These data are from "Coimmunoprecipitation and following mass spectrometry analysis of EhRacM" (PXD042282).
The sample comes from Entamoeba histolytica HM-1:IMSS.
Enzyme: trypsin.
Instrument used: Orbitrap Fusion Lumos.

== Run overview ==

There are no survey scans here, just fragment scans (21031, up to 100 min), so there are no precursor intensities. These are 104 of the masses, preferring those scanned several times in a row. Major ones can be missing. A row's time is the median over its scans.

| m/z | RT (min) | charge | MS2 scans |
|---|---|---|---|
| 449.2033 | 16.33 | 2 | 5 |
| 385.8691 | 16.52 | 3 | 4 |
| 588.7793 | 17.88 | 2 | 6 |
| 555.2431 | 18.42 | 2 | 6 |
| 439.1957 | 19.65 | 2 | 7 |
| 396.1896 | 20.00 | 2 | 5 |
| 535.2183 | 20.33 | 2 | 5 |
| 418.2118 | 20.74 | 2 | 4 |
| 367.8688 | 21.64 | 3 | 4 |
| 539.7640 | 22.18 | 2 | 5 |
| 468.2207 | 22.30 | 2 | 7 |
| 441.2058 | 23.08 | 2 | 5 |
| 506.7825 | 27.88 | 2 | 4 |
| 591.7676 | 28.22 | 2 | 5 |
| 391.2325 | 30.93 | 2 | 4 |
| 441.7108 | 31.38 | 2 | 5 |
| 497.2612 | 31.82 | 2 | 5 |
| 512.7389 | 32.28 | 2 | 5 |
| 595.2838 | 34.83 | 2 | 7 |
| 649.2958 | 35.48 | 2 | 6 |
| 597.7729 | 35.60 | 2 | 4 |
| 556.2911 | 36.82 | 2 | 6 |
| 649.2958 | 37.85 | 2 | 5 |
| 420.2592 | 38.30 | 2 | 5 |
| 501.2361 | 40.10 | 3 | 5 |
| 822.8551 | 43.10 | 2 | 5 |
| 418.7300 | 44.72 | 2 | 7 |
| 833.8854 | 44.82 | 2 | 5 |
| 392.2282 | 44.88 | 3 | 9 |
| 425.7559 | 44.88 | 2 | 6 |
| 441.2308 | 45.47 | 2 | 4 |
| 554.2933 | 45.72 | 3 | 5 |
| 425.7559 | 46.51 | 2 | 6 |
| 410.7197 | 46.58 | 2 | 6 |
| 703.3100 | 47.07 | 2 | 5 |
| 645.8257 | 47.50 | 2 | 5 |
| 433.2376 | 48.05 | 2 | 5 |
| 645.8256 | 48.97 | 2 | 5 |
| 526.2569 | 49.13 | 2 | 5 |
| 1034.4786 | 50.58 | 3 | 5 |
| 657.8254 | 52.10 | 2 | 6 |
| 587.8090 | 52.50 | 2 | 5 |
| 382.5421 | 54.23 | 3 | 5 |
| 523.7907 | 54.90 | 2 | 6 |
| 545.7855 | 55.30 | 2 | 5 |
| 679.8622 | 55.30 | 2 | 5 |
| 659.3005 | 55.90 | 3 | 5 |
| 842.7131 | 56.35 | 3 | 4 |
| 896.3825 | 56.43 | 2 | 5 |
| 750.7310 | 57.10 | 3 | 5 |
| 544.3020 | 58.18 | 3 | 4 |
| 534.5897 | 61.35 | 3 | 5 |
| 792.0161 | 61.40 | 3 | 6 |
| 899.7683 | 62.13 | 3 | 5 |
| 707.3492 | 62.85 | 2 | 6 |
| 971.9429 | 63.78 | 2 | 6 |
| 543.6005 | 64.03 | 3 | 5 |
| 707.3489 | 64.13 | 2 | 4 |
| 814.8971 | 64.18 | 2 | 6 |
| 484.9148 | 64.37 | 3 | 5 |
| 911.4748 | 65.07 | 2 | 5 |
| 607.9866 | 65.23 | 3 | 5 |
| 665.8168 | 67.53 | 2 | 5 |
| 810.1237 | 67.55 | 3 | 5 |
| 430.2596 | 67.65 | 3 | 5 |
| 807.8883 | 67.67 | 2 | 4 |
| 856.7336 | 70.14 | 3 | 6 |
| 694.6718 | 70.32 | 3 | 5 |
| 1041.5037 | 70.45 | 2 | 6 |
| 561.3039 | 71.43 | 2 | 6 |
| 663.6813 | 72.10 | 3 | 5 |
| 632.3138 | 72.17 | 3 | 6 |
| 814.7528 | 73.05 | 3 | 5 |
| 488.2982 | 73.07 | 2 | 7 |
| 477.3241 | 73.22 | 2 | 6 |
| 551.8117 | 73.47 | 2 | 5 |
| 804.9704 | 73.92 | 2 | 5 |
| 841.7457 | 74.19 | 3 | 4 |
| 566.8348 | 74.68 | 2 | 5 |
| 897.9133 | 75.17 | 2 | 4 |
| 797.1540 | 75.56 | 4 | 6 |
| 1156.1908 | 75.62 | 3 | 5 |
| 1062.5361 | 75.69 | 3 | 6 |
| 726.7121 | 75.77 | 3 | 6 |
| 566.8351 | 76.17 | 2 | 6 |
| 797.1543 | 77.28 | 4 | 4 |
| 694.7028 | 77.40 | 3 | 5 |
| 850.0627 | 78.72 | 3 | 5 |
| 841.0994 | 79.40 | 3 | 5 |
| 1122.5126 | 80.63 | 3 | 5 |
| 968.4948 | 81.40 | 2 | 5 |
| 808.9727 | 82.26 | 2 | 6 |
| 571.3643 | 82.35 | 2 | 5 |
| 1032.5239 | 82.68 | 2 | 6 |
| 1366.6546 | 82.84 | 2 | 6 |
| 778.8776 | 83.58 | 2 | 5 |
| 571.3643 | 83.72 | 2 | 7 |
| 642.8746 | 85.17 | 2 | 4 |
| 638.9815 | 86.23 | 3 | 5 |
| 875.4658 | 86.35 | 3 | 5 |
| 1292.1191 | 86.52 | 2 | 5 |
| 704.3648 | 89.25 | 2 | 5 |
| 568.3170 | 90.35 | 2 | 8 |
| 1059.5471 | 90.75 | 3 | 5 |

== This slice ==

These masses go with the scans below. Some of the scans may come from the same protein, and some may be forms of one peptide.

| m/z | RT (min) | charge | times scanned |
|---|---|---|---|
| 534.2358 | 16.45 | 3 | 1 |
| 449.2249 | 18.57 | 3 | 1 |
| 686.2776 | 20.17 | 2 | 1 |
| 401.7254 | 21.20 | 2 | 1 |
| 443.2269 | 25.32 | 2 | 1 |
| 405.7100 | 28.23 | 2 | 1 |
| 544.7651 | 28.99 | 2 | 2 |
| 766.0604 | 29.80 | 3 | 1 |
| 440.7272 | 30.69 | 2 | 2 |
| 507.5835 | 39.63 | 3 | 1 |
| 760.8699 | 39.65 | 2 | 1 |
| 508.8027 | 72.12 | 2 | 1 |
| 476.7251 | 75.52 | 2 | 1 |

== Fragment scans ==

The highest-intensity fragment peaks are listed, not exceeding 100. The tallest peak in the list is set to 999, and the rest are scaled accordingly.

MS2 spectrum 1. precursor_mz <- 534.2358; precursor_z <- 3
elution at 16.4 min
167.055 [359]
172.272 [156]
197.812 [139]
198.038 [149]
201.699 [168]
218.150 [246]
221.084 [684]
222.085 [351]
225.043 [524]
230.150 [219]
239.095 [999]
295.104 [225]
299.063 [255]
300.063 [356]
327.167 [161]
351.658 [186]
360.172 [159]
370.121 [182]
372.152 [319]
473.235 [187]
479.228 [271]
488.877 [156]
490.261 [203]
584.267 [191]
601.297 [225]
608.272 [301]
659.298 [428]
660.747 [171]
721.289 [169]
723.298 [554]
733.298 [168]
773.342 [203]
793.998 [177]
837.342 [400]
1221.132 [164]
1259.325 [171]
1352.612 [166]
Ions assigned: y2 at 218.150 | y4 at 479.228 | y5 at 608.272 | y6 at 723.298 | y7 at 837.342 | b2 at 230.150 | b4 at 473.235 | b5 at 601.297 | y6-64 at 659.298 | y7-64 at 773.342 | b3-18 at 327.167 | b5-17 at 584.267 | int DQQ at 372.152
Putative peptide: TKDQQYNDEM(ox)NAK
Confidence in the match: almost certain
Alternatives: none
From: Variant sh3 domain containing protein (EHI_054800, C4M2J9)

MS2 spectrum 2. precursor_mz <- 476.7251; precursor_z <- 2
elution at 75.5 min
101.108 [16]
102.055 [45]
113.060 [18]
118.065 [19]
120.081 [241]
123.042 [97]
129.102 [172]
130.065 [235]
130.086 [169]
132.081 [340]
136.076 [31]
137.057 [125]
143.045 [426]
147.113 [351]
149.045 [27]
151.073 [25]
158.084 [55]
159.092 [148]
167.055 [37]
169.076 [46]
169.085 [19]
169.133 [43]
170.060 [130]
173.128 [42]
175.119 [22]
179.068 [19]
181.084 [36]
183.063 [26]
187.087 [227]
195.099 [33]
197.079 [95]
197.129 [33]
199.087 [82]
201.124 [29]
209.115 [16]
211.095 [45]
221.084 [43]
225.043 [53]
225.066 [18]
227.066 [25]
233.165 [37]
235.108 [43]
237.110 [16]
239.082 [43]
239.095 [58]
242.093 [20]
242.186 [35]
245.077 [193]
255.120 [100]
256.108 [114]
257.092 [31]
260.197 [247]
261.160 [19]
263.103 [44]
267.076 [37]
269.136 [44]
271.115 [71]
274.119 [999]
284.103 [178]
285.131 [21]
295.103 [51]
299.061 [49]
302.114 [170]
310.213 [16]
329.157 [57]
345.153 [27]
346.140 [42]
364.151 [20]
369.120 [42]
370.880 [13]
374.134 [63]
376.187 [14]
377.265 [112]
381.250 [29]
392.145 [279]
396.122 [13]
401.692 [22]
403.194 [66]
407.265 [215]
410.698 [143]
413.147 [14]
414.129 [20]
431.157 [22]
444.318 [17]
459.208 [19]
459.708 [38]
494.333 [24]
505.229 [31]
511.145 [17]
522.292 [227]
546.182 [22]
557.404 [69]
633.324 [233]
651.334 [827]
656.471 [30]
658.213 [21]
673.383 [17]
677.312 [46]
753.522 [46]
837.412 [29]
Ions assigned: y1 at 147.113 | y2 at 260.197 | y3 at 407.265 | y4 at 522.292 | y5 at 651.334 | y6 at 837.412 | b2 at 302.114 | b3 at 431.157 | b4 at 546.182 | y1-18 at 129.102 | y1-17 at 130.086 | y2-18 at 242.186 | y5-18 at 633.324 | y6-17^2+ at 410.698 | b2-18 at 284.103 | b3-18 at 413.147 | a2 at 274.119 | int ED-18 at 227.066 | int FL-28 at 233.165 | int DF-28 at 235.108 | int ED at 245.077 | int FL at 261.160 | int DF at 263.103 | int EDF-18 at 374.134 | int DFL at 376.187 | int EDF at 392.145 | int EDFL at 505.229 | Imm-K at 101.108 | Imm-E at 102.055 | Imm-F at 120.081 | Imm-W at 159.092
Putative peptide: DWEDFLK
Confidence in the match: almost certain
Alternatives: none
From: Variant sh3 domain containing protein (EHI_054800, C4M2J9)

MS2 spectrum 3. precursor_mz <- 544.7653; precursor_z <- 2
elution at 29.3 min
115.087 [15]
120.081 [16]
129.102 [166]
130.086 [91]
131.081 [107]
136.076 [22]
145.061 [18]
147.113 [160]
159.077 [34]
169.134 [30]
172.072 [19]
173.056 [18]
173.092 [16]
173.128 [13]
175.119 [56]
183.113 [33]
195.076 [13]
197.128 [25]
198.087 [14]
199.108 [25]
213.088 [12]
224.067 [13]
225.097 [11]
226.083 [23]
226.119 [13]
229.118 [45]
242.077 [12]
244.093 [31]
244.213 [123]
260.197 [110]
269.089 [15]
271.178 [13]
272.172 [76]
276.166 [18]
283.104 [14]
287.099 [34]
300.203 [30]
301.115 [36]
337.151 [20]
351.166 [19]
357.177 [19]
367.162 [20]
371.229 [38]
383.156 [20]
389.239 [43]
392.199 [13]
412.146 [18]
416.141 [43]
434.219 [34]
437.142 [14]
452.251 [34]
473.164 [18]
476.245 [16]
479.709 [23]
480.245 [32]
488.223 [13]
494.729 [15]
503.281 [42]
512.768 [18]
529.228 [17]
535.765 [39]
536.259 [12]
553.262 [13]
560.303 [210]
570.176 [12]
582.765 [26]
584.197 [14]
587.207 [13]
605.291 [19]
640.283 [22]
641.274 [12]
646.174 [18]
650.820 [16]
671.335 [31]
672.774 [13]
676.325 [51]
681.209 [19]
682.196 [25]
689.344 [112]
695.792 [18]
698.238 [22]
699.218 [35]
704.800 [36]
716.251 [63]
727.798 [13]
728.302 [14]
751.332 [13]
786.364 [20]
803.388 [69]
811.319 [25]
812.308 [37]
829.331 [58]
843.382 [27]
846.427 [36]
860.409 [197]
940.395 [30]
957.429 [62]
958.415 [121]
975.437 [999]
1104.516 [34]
Ions assigned: y1 at 175.119 | y7 at 803.388 | y8 at 860.409 | y9 at 975.437 | y9^2+ at 488.223 | b2 at 229.118 | y2-17 at 271.178 | y6-17 at 671.335 | y7-17 at 786.364 | y8-17 at 843.382 | y9-18 at 957.429 | y9-17 at 958.415 | y9-17^2+ at 479.709 | b4-18 at 383.156
Putative peptide: IDGDLDDGLR
Confidence in the match: more likely than not
Alternatives: none
From: Helicase, putative (EHI_103660, C4LVL0), if the peptide is right
Probably mixed in: QNGLAEAETR/2 at m/z 544.77, with y2 at 276.166 | y4 at 476.245 | y5 at 605.291 | y6 at 676.325 | y8 at 846.427

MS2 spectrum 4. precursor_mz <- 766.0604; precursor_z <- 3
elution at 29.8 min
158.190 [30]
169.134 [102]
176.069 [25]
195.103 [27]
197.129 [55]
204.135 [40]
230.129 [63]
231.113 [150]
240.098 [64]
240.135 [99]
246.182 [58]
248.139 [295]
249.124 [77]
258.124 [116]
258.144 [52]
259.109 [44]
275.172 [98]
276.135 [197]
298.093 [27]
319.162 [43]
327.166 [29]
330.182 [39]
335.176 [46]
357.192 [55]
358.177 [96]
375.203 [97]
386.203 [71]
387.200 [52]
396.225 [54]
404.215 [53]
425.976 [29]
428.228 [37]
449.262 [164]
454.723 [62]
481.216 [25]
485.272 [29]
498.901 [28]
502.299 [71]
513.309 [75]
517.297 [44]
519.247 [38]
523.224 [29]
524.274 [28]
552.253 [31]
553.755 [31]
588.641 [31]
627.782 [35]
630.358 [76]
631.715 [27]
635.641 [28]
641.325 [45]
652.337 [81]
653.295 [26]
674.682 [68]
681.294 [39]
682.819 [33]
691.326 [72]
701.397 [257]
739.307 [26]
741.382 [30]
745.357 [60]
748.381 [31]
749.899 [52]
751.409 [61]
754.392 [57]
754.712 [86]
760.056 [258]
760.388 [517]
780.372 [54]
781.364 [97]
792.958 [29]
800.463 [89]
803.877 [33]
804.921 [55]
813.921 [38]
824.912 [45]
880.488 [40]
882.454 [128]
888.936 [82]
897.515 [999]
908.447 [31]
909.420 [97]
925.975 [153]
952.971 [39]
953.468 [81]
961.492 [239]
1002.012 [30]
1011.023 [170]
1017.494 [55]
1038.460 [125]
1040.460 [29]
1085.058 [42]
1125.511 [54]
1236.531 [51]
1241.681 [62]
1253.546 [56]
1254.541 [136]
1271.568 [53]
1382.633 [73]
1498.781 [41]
Ions assigned: y2 at 246.182 | y4 at 502.299 | y5 at 630.358 | y6 at 701.397 | y7 at 800.463 | y8 at 897.515 | y8^2+ at 449.262 | y9^2+ at 513.309 | y11 at 1241.681 | y13 at 1498.781 | y13^2+ at 749.899 | y14^2+ at 813.921 | y15^2+ at 882.454 | y16^2+ at 925.975 | y17^2+ at 961.492 | y17^3+ at 641.325 | y18^2+ at 1011.023 | b2 at 276.135 | b3 at 375.203 | b11 at 1271.568 | y4-17 at 485.272 | y8-17 at 880.488 | y13-17^2+ at 741.382 | y14-18^2+ at 804.921 | y18-18^2+ at 1002.012 | b2-18 at 258.124 | b2-17 at 259.109 | b3-18 at 357.192 | b3-17 at 358.177 | b4-18 at 428.228 | b7-18 at 780.372 | b7-17 at 781.364 | b8-18 at 908.447 | b8-17 at 909.420 | b8-18^2+ at 454.723 | b9-17 at 1038.460 | b9-18^2+ at 519.247 | b11-18 at 1253.546 | b11-17 at 1254.541 | b12-17 at 1382.633 | b12-18^2+ at 691.326 | b15-18^2+ at 824.912 | b16-18^2+ at 888.936 | b17-18^2+ at 952.971 | b17-17^2+ at 953.468 | b18-17^2+ at 1017.494 | a2 at 248.139 | precursor-18^3+ at 760.056 | precursor-17^3+ at 760.388 | int PV-28 at 169.134 | int PV at 197.129 | int EK-18 at 240.135 | int EK at 258.144 | int PVAQ at 396.225 | int SHQQ at 481.216 | int HQQE at 523.224
Putative peptide: QFVASHQQESEKPVAQQQVK
Confidence in the match: almost certain
Alternatives: none
From: Variant sh3 domain containing protein (EHI_054800, C4M2J9)

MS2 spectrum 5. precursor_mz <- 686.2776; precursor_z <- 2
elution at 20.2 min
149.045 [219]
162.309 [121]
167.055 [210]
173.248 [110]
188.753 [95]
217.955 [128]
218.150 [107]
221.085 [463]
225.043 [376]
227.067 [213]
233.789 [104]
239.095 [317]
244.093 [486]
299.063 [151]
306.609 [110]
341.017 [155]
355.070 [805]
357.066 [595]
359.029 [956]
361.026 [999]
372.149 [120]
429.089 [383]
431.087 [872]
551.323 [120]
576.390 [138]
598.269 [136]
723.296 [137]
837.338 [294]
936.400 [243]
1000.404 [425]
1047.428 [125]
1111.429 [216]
Relative to scan 1, this peptide measures about 229.14 Da lighter. Recurring here: that scan's y2, y6 and y7. Shifted by that mass: that scan's b4 to 244.093 (b2 here), b5 to 372.149 (b3 here).
Ions assigned: y2 at 218.150 | y6 at 723.296 | y7 at 837.338 | y8 at 1000.404 | b2 at 244.093 | b3 at 372.149 | y8-64 at 936.400 | y9-17 at 1111.429 | b2-17 at 227.067
Putative peptide: DQQYNDEM(ox)NAK
Confidence in the match: almost certain
Alternatives: none
From: Variant sh3 domain containing protein (EHI_054800, C4M2J9)

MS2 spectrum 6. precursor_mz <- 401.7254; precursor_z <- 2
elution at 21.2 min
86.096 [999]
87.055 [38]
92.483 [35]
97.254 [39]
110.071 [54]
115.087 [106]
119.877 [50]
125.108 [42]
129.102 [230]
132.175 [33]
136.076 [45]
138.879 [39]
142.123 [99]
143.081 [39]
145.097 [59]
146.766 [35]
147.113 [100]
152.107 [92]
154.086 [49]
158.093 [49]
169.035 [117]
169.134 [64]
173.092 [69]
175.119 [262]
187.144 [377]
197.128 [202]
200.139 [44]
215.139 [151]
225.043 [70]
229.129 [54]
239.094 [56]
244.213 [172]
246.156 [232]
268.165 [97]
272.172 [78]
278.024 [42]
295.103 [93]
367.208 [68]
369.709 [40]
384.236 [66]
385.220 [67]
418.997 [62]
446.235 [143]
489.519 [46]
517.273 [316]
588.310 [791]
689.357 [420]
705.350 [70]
Ions assigned: y1 at 175.119 | y2 at 246.156 | y4 at 446.235 | y5 at 517.273 | y6 at 588.310 | y7 at 689.357 | b2 at 215.139 | y1-17 at 158.093 | y2-17 at 229.129 | b2-18 at 197.128 | b3-18 at 268.165 | a2 at 187.144 | int AA-28 at 115.087 | int AA at 143.081 | int TA-28 at 145.097 | int TA at 173.092 | Imm-L/I at 86.096
Putative peptide: LTAAAEAR
Confidence in the match: almost certain
Alternatives: none
From: Variant sh3 domain containing protein (EHI_054800, C4M2J9)

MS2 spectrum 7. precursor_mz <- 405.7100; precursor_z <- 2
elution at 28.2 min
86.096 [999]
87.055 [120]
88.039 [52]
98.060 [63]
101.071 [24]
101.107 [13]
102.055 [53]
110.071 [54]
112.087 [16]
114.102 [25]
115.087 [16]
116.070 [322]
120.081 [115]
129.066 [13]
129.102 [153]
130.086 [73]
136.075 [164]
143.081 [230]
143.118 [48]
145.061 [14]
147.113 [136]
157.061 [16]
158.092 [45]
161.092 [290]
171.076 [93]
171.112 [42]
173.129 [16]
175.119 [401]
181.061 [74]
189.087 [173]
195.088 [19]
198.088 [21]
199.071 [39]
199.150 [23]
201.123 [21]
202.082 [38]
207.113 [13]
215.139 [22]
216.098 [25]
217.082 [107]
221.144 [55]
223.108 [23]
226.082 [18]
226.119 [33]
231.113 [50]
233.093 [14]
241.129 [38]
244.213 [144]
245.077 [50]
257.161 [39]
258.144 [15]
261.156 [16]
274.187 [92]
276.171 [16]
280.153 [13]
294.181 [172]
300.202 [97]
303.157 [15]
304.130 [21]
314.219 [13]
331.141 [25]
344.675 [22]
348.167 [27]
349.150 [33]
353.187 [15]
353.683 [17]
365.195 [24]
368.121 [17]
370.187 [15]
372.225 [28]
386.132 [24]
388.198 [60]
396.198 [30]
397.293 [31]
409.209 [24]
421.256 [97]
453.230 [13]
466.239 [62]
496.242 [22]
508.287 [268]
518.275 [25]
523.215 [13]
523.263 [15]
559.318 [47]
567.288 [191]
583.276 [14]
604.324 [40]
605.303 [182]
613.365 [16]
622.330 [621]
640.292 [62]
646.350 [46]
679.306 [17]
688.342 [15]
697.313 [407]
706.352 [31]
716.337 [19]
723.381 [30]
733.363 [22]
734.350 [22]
Ions assigned: y1 at 175.119 | y2 at 274.187 | y3 at 421.256 | y4 at 508.287 | y5 at 622.330 | y6 at 723.381 | b2 at 189.087 | y1-17 at 158.092 | y2-17 at 257.161 | y5-18 at 604.324 | y5-17 at 605.303 | y5-17^2+ at 303.157 | y6-17 at 706.352 | y6-18^2+ at 353.187 | y6-17^2+ at 353.683 | b2-18 at 171.076 | a2 at 161.092 | int NSF-18 at 331.141 | int NSF at 349.150 | Imm-N at 87.055 | Imm-R-17 at 112.087 | Imm-F at 120.081
Putative peptide: STNSFVR
Confidence in the match: almost certain
Alternatives: none
From: Variant sh3 domain containing protein (EHI_054800, C4M2J9)
Probably mixed in: IGGSSDFK/2 at m/z 405.70, with y1 at 147.113 | b2 at 171.112 | y2 at 294.181 | y3 at 409.209 | y4 at 496.242 | y5 at 583.276 | y6 at 640.292 | y7 at 697.313

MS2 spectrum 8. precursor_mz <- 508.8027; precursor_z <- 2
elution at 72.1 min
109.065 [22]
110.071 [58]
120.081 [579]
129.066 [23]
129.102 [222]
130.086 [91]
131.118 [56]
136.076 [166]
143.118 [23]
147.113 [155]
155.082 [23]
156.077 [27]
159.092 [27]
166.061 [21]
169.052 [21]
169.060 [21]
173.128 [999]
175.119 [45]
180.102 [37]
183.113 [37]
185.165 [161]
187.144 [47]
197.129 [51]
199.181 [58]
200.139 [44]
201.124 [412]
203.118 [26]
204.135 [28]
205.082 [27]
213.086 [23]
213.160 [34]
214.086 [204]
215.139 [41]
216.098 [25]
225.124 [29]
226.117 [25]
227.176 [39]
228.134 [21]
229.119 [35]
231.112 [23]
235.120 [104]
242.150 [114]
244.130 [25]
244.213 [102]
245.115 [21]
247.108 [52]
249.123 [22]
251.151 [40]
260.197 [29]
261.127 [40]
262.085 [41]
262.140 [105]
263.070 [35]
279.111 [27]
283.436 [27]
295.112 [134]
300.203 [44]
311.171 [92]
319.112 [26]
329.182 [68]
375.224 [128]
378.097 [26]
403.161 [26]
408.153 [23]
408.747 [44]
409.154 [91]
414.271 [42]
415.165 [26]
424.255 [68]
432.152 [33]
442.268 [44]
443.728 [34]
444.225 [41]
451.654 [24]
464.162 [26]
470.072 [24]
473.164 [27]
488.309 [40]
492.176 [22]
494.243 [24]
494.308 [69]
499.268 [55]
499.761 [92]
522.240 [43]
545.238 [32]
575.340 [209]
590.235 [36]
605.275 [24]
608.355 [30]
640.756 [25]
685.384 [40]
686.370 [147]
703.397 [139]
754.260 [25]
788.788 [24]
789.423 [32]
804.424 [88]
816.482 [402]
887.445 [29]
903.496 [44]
Ions assigned: y1 at 147.113 | y2 at 262.140 | y3 at 375.224 | y4 at 488.309 | y5 at 575.340 | y6 at 703.397 | y7 at 816.482 | y7^2+ at 408.747 | b2 at 201.124 | b4 at 442.268 | y1-18 at 129.102 | y1-17 at 130.086 | y2-18 at 244.130 | y2-17 at 245.115 | y6-18 at 685.384 | y6-17 at 686.370 | b2-18 at 183.113 | b4-18 at 424.255 | a2 at 173.128 | a4 at 414.271 | int IL-28 at 199.181 | int QS at 216.098 | int IL at 227.176 | int LD at 229.119 | int LQ at 242.150 | int LQS-18 at 311.171 | int LQS at 329.182
Putative peptide: SILQSILDK
Confidence in the match: almost certain
Alternatives: none
From: Uncharacterized protein (EHI_136410, C4M2B0)

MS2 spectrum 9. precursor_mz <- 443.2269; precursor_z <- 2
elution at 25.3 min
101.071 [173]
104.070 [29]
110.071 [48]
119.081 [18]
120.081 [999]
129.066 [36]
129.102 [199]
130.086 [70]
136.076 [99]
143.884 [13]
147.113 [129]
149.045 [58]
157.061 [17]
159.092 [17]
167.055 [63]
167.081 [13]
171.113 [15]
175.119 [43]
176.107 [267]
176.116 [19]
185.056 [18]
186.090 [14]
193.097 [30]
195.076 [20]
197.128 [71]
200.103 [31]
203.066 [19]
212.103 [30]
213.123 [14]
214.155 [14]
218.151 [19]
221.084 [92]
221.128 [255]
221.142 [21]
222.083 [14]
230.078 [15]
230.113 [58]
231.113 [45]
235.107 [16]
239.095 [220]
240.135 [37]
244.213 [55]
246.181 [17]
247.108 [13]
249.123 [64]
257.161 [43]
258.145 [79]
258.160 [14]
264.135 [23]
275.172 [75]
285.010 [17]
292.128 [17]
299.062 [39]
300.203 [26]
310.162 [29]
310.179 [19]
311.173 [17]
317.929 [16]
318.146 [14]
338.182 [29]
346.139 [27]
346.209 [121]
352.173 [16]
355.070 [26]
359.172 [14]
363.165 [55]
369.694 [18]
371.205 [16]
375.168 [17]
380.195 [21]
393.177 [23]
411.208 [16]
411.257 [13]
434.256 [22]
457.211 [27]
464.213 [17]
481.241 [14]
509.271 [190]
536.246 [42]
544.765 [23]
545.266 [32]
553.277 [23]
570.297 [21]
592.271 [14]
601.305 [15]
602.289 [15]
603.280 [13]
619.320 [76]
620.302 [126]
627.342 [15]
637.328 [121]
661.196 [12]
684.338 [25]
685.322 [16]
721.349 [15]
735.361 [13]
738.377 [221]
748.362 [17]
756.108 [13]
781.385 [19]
Ions assigned: y1 at 147.113 | y2 at 275.172 | y3 at 346.209 | y4 at 509.271 | y5 at 637.328 | y6 at 738.377 | y6^2+ at 369.694 | b2 at 249.123 | y1-18 at 129.102 | y1-17 at 130.086 | y2-18 at 257.161 | y2-17 at 258.145 | y5-17 at 620.302 | y6-17 at 721.349 | b2-18 at 231.113 | b3-18 at 359.172 | a2 at 221.128 | int AQ at 200.103 | int TQ-18 at 212.103 | int TQ at 230.113 | int YA at 235.107 | int QY-28 at 264.135 | int QY at 292.128 | int QYA at 363.165 | int TQY-18 at 375.168 | int TQY at 393.177 | int TQYA at 464.213 | Imm-Q at 101.071 | Imm-F at 120.081 | Imm-Y at 136.076
Putative peptide: FTQYAQK
Confidence in the match: almost certain
Alternatives: none
From: Variant sh3 domain containing protein (EHI_054800, C4M2J9)

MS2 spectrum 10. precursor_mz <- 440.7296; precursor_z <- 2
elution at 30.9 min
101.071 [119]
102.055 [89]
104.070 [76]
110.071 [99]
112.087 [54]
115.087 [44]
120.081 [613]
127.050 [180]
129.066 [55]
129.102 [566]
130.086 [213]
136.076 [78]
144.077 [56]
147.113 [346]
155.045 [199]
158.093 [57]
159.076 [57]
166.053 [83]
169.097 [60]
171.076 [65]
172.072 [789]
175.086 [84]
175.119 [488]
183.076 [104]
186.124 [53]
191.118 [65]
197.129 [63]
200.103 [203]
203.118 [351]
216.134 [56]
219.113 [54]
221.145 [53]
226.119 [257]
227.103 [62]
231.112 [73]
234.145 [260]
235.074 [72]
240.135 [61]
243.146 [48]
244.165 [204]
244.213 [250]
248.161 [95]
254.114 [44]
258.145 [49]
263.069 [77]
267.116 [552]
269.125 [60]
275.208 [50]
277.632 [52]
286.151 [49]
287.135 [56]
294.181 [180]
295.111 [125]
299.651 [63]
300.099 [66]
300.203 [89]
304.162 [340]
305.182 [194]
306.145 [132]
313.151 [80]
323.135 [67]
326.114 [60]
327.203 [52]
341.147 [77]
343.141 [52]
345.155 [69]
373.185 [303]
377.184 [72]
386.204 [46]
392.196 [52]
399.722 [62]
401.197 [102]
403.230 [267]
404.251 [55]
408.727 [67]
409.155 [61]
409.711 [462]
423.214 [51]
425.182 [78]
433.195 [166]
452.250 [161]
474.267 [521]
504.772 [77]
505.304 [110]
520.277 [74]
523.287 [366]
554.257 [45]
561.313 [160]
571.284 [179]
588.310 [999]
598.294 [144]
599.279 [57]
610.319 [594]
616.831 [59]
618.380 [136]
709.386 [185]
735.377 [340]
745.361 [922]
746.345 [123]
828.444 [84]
Ions assigned: y1 at 147.113 | y2 at 234.145 | y3 at 305.182 | y4 at 452.250 | y5 at 523.287 | y6 at 610.319 | y7 at 709.386 | b2 at 172.072 | y1-18 at 129.102 | y1-17 at 130.086 | y2-18 at 216.134 | b2-17 at 155.045 | b3-17 at 254.114 | b4-17 at 341.147 | a2 at 144.077 | a3 at 243.146 | int VSA-18 at 240.135 | int VSA at 258.145 | int SAF at 306.145 | int SAFA at 377.184 | Imm-F at 120.081
Putative peptide: GNVSAFASK
Confidence in the match: almost certain
Alternatives: none
From: Variant sh3 domain containing protein (EHI_054800, C4M2J9)
Probably mixed in: M(ox)FNAVER/2 at m/z 441.71, with y1 at 175.119 | b2 at 295.111 | y2 at 304.162 | y3 at 403.230 | b3 at 409.155 | y4 at 474.267 | y5 at 588.310 | y6 at 735.377

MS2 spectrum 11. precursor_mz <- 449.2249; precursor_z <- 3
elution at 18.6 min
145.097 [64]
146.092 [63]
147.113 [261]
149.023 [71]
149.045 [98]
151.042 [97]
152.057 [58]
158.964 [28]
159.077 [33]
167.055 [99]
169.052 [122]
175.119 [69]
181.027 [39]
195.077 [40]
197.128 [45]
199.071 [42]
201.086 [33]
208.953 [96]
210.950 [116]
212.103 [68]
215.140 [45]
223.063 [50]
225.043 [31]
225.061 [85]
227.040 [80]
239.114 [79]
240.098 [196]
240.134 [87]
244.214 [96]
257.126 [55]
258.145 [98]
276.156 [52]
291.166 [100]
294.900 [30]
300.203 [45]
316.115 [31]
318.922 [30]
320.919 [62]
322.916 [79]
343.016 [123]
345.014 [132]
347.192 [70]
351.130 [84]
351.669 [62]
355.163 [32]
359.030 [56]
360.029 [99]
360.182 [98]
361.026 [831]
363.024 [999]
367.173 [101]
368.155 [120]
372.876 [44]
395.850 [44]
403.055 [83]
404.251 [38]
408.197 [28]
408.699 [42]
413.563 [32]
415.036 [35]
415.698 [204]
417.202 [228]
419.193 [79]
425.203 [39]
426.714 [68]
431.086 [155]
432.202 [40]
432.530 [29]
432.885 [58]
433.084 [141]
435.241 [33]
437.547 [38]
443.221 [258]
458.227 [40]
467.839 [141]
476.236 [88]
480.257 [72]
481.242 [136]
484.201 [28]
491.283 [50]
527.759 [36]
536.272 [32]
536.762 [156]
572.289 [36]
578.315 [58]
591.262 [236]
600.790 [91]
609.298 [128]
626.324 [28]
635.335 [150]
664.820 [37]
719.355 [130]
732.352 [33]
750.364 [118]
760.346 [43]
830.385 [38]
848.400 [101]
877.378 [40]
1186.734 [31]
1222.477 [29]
Ions assigned: y1 at 147.113 | y2 at 276.156 | y3 at 347.192 | y4 at 476.236 | y5 at 591.262 | y6 at 719.355 | y6^2+ at 360.182 | y7 at 848.400 | y8^2+ at 481.242 | y10^2+ at 609.298 | b2 at 257.126 | y2-18 at 258.145 | y4-18 at 458.227 | y6-17^2+ at 351.669 | y7-18 at 830.385 | y7-18^2+ at 415.698 | y9-18^2+ at 536.272 | y9-17^2+ at 536.762 | y10-17^2+ at 600.790 | b2-18 at 239.114 | b2-17 at 240.098 | b3-18 at 367.173 | b3-17 at 368.155 | b4-18 at 480.257 | b7-18^2+ at 426.714 | precursor-18^3+ at 443.221 | int DEA at 316.115
Putative peptide: QQQLEKDEAEK
Confidence in the match: almost certain
Alternatives: none
From: Variant sh3 domain containing protein (EHI_054800, C4M2J9)

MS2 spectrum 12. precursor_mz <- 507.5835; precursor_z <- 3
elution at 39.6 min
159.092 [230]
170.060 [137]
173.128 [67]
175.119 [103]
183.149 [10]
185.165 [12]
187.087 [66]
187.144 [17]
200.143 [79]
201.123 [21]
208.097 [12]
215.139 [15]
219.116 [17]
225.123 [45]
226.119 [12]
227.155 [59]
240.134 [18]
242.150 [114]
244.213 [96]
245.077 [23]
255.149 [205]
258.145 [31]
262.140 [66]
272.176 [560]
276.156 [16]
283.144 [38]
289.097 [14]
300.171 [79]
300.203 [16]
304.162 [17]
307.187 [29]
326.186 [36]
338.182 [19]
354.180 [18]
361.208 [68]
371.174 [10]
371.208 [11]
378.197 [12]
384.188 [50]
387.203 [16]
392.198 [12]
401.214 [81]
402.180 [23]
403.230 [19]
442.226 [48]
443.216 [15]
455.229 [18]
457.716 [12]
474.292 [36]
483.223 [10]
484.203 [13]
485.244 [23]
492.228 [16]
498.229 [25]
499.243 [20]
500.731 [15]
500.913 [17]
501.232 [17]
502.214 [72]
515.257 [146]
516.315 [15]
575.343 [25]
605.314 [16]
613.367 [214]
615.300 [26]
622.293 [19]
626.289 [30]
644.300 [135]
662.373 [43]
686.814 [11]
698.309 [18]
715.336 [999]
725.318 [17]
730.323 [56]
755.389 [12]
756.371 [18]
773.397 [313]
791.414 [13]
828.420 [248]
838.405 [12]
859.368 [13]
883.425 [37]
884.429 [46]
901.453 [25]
Ions assigned: y2 at 262.140 | y3 at 361.208 | y4 at 474.292 | y5 at 575.343 | y6 at 662.373 | y7 at 791.414 | b2 at 258.145 | b4 at 502.214 | b5 at 615.300 | b6 at 730.323 | b7 at 859.368 | y7-18 at 773.397 | y7-18^2+ at 387.203 | b2-18 at 240.134 | b4-18 at 484.203
Putative peptide: KEEDLDESTIVDK
Confidence in the match: highly likely
Alternatives: none
From: Variant sh3 domain containing protein (EHI_054800, C4M2J9)
Probably mixed in: WIAENPER/2 at m/z 507.75, with y1 at 175.119 | b2 at 300.171 | y2 at 304.162 | b3 at 371.208 | y3 at 401.214 | y4 at 515.257 | y5 at 644.300 | y6 at 715.336 | y7 at 828.420

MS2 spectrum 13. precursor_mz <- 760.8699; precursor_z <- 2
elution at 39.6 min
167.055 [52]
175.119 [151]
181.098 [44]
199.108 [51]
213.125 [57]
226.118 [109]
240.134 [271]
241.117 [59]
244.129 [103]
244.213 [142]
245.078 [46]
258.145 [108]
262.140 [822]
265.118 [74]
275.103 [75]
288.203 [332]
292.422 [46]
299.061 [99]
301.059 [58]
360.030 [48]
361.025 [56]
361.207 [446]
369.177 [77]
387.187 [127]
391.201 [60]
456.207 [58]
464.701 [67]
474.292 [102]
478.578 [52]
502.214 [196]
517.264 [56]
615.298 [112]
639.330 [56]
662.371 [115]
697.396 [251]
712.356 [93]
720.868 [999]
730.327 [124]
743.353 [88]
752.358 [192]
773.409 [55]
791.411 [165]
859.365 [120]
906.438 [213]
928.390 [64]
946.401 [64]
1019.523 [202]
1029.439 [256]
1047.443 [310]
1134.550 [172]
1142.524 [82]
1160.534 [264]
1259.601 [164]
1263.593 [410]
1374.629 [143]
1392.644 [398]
The same neutral mass as scan 12, in a different charge state and at about the same time. Shared peaks include scan 12's b5, b6, b7, y2, y3, y4, y6 and y7.
Ions assigned: y2 at 262.140 | y3 at 361.207 | y4 at 474.292 | y6 at 662.371 | y7 at 791.411 | y8 at 906.438 | y9 at 1019.523 | y10 at 1134.550 | y11 at 1263.593 | y12 at 1392.644 | b2 at 258.145 | b3 at 387.187 | b4 at 502.214 | b5 at 615.298 | b6 at 730.327 | b7 at 859.365 | b8 at 946.401 | b9 at 1047.443 | b10 at 1160.534 | b11 at 1259.601 | b12 at 1374.629 | y2-18 at 244.129 | y7-18 at 773.409 | b2-18 at 240.134 | b2-17 at 241.117 | b3-18 at 369.177 | b8-18 at 928.390 | b8-18^2+ at 464.701 | b9-18 at 1029.439 | b10-18 at 1142.524 | precursor-17^2+ at 752.358 | int ED at 245.078
Putative peptide: KEEDLDESTIVDK
Confidence in the match: almost certain
Alternatives: none
From: Variant sh3 domain containing protein (EHI_054800, C4M2J9)

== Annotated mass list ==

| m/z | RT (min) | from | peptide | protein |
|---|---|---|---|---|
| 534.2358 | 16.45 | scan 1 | TKDQQYNDEM(ox)NAK | Variant sh3 domain containing protein (C4M2J9) |
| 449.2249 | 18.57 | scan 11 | QQQLEKDEAEK | Variant sh3 domain containing protein (C4M2J9) |
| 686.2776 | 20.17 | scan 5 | DQQYNDEM(ox)NAK | Variant sh3 domain containing protein (C4M2J9) |
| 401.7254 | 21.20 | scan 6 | LTAAAEAR | Variant sh3 domain containing protein (C4M2J9) |
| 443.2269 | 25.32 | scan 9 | FTQYAQK | Variant sh3 domain containing protein (C4M2J9) |
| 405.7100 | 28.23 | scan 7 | STNSFVR | Variant sh3 domain containing protein (C4M2J9) |
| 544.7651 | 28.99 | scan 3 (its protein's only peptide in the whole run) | IDGDLDDGLR (uncertain) | Helicase, putative (C4LVL0), if the peptide is right (rests on one peptide) |
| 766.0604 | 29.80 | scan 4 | QFVASHQQESEKPVAQQQVK | Variant sh3 domain containing protein (C4M2J9) |
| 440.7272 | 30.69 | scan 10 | GNVSAFASK | Variant sh3 domain containing protein (C4M2J9) |
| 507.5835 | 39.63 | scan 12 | KEEDLDESTIVDK | Variant sh3 domain containing protein (C4M2J9) |
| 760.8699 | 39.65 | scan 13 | KEEDLDESTIVDK | Variant sh3 domain containing protein (C4M2J9) |
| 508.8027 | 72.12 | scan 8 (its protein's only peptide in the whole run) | SILQSILDK | Uncharacterized protein (C4M2B0) (rests on one peptide) |
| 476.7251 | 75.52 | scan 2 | DWEDFLK | Variant sh3 domain containing protein (C4M2J9) |

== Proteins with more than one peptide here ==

- Scans 1, 2, 4, 5, 6, 7, 9, 10, 11, 12 and 13: 10 peptides of Variant sh3 domain containing protein (EHI_054800, C4M2J9). These scans cover residues 100-106, 120-132, 136-142, 166-178, 197-204, 221-231 and 243-278 of its 471 residues.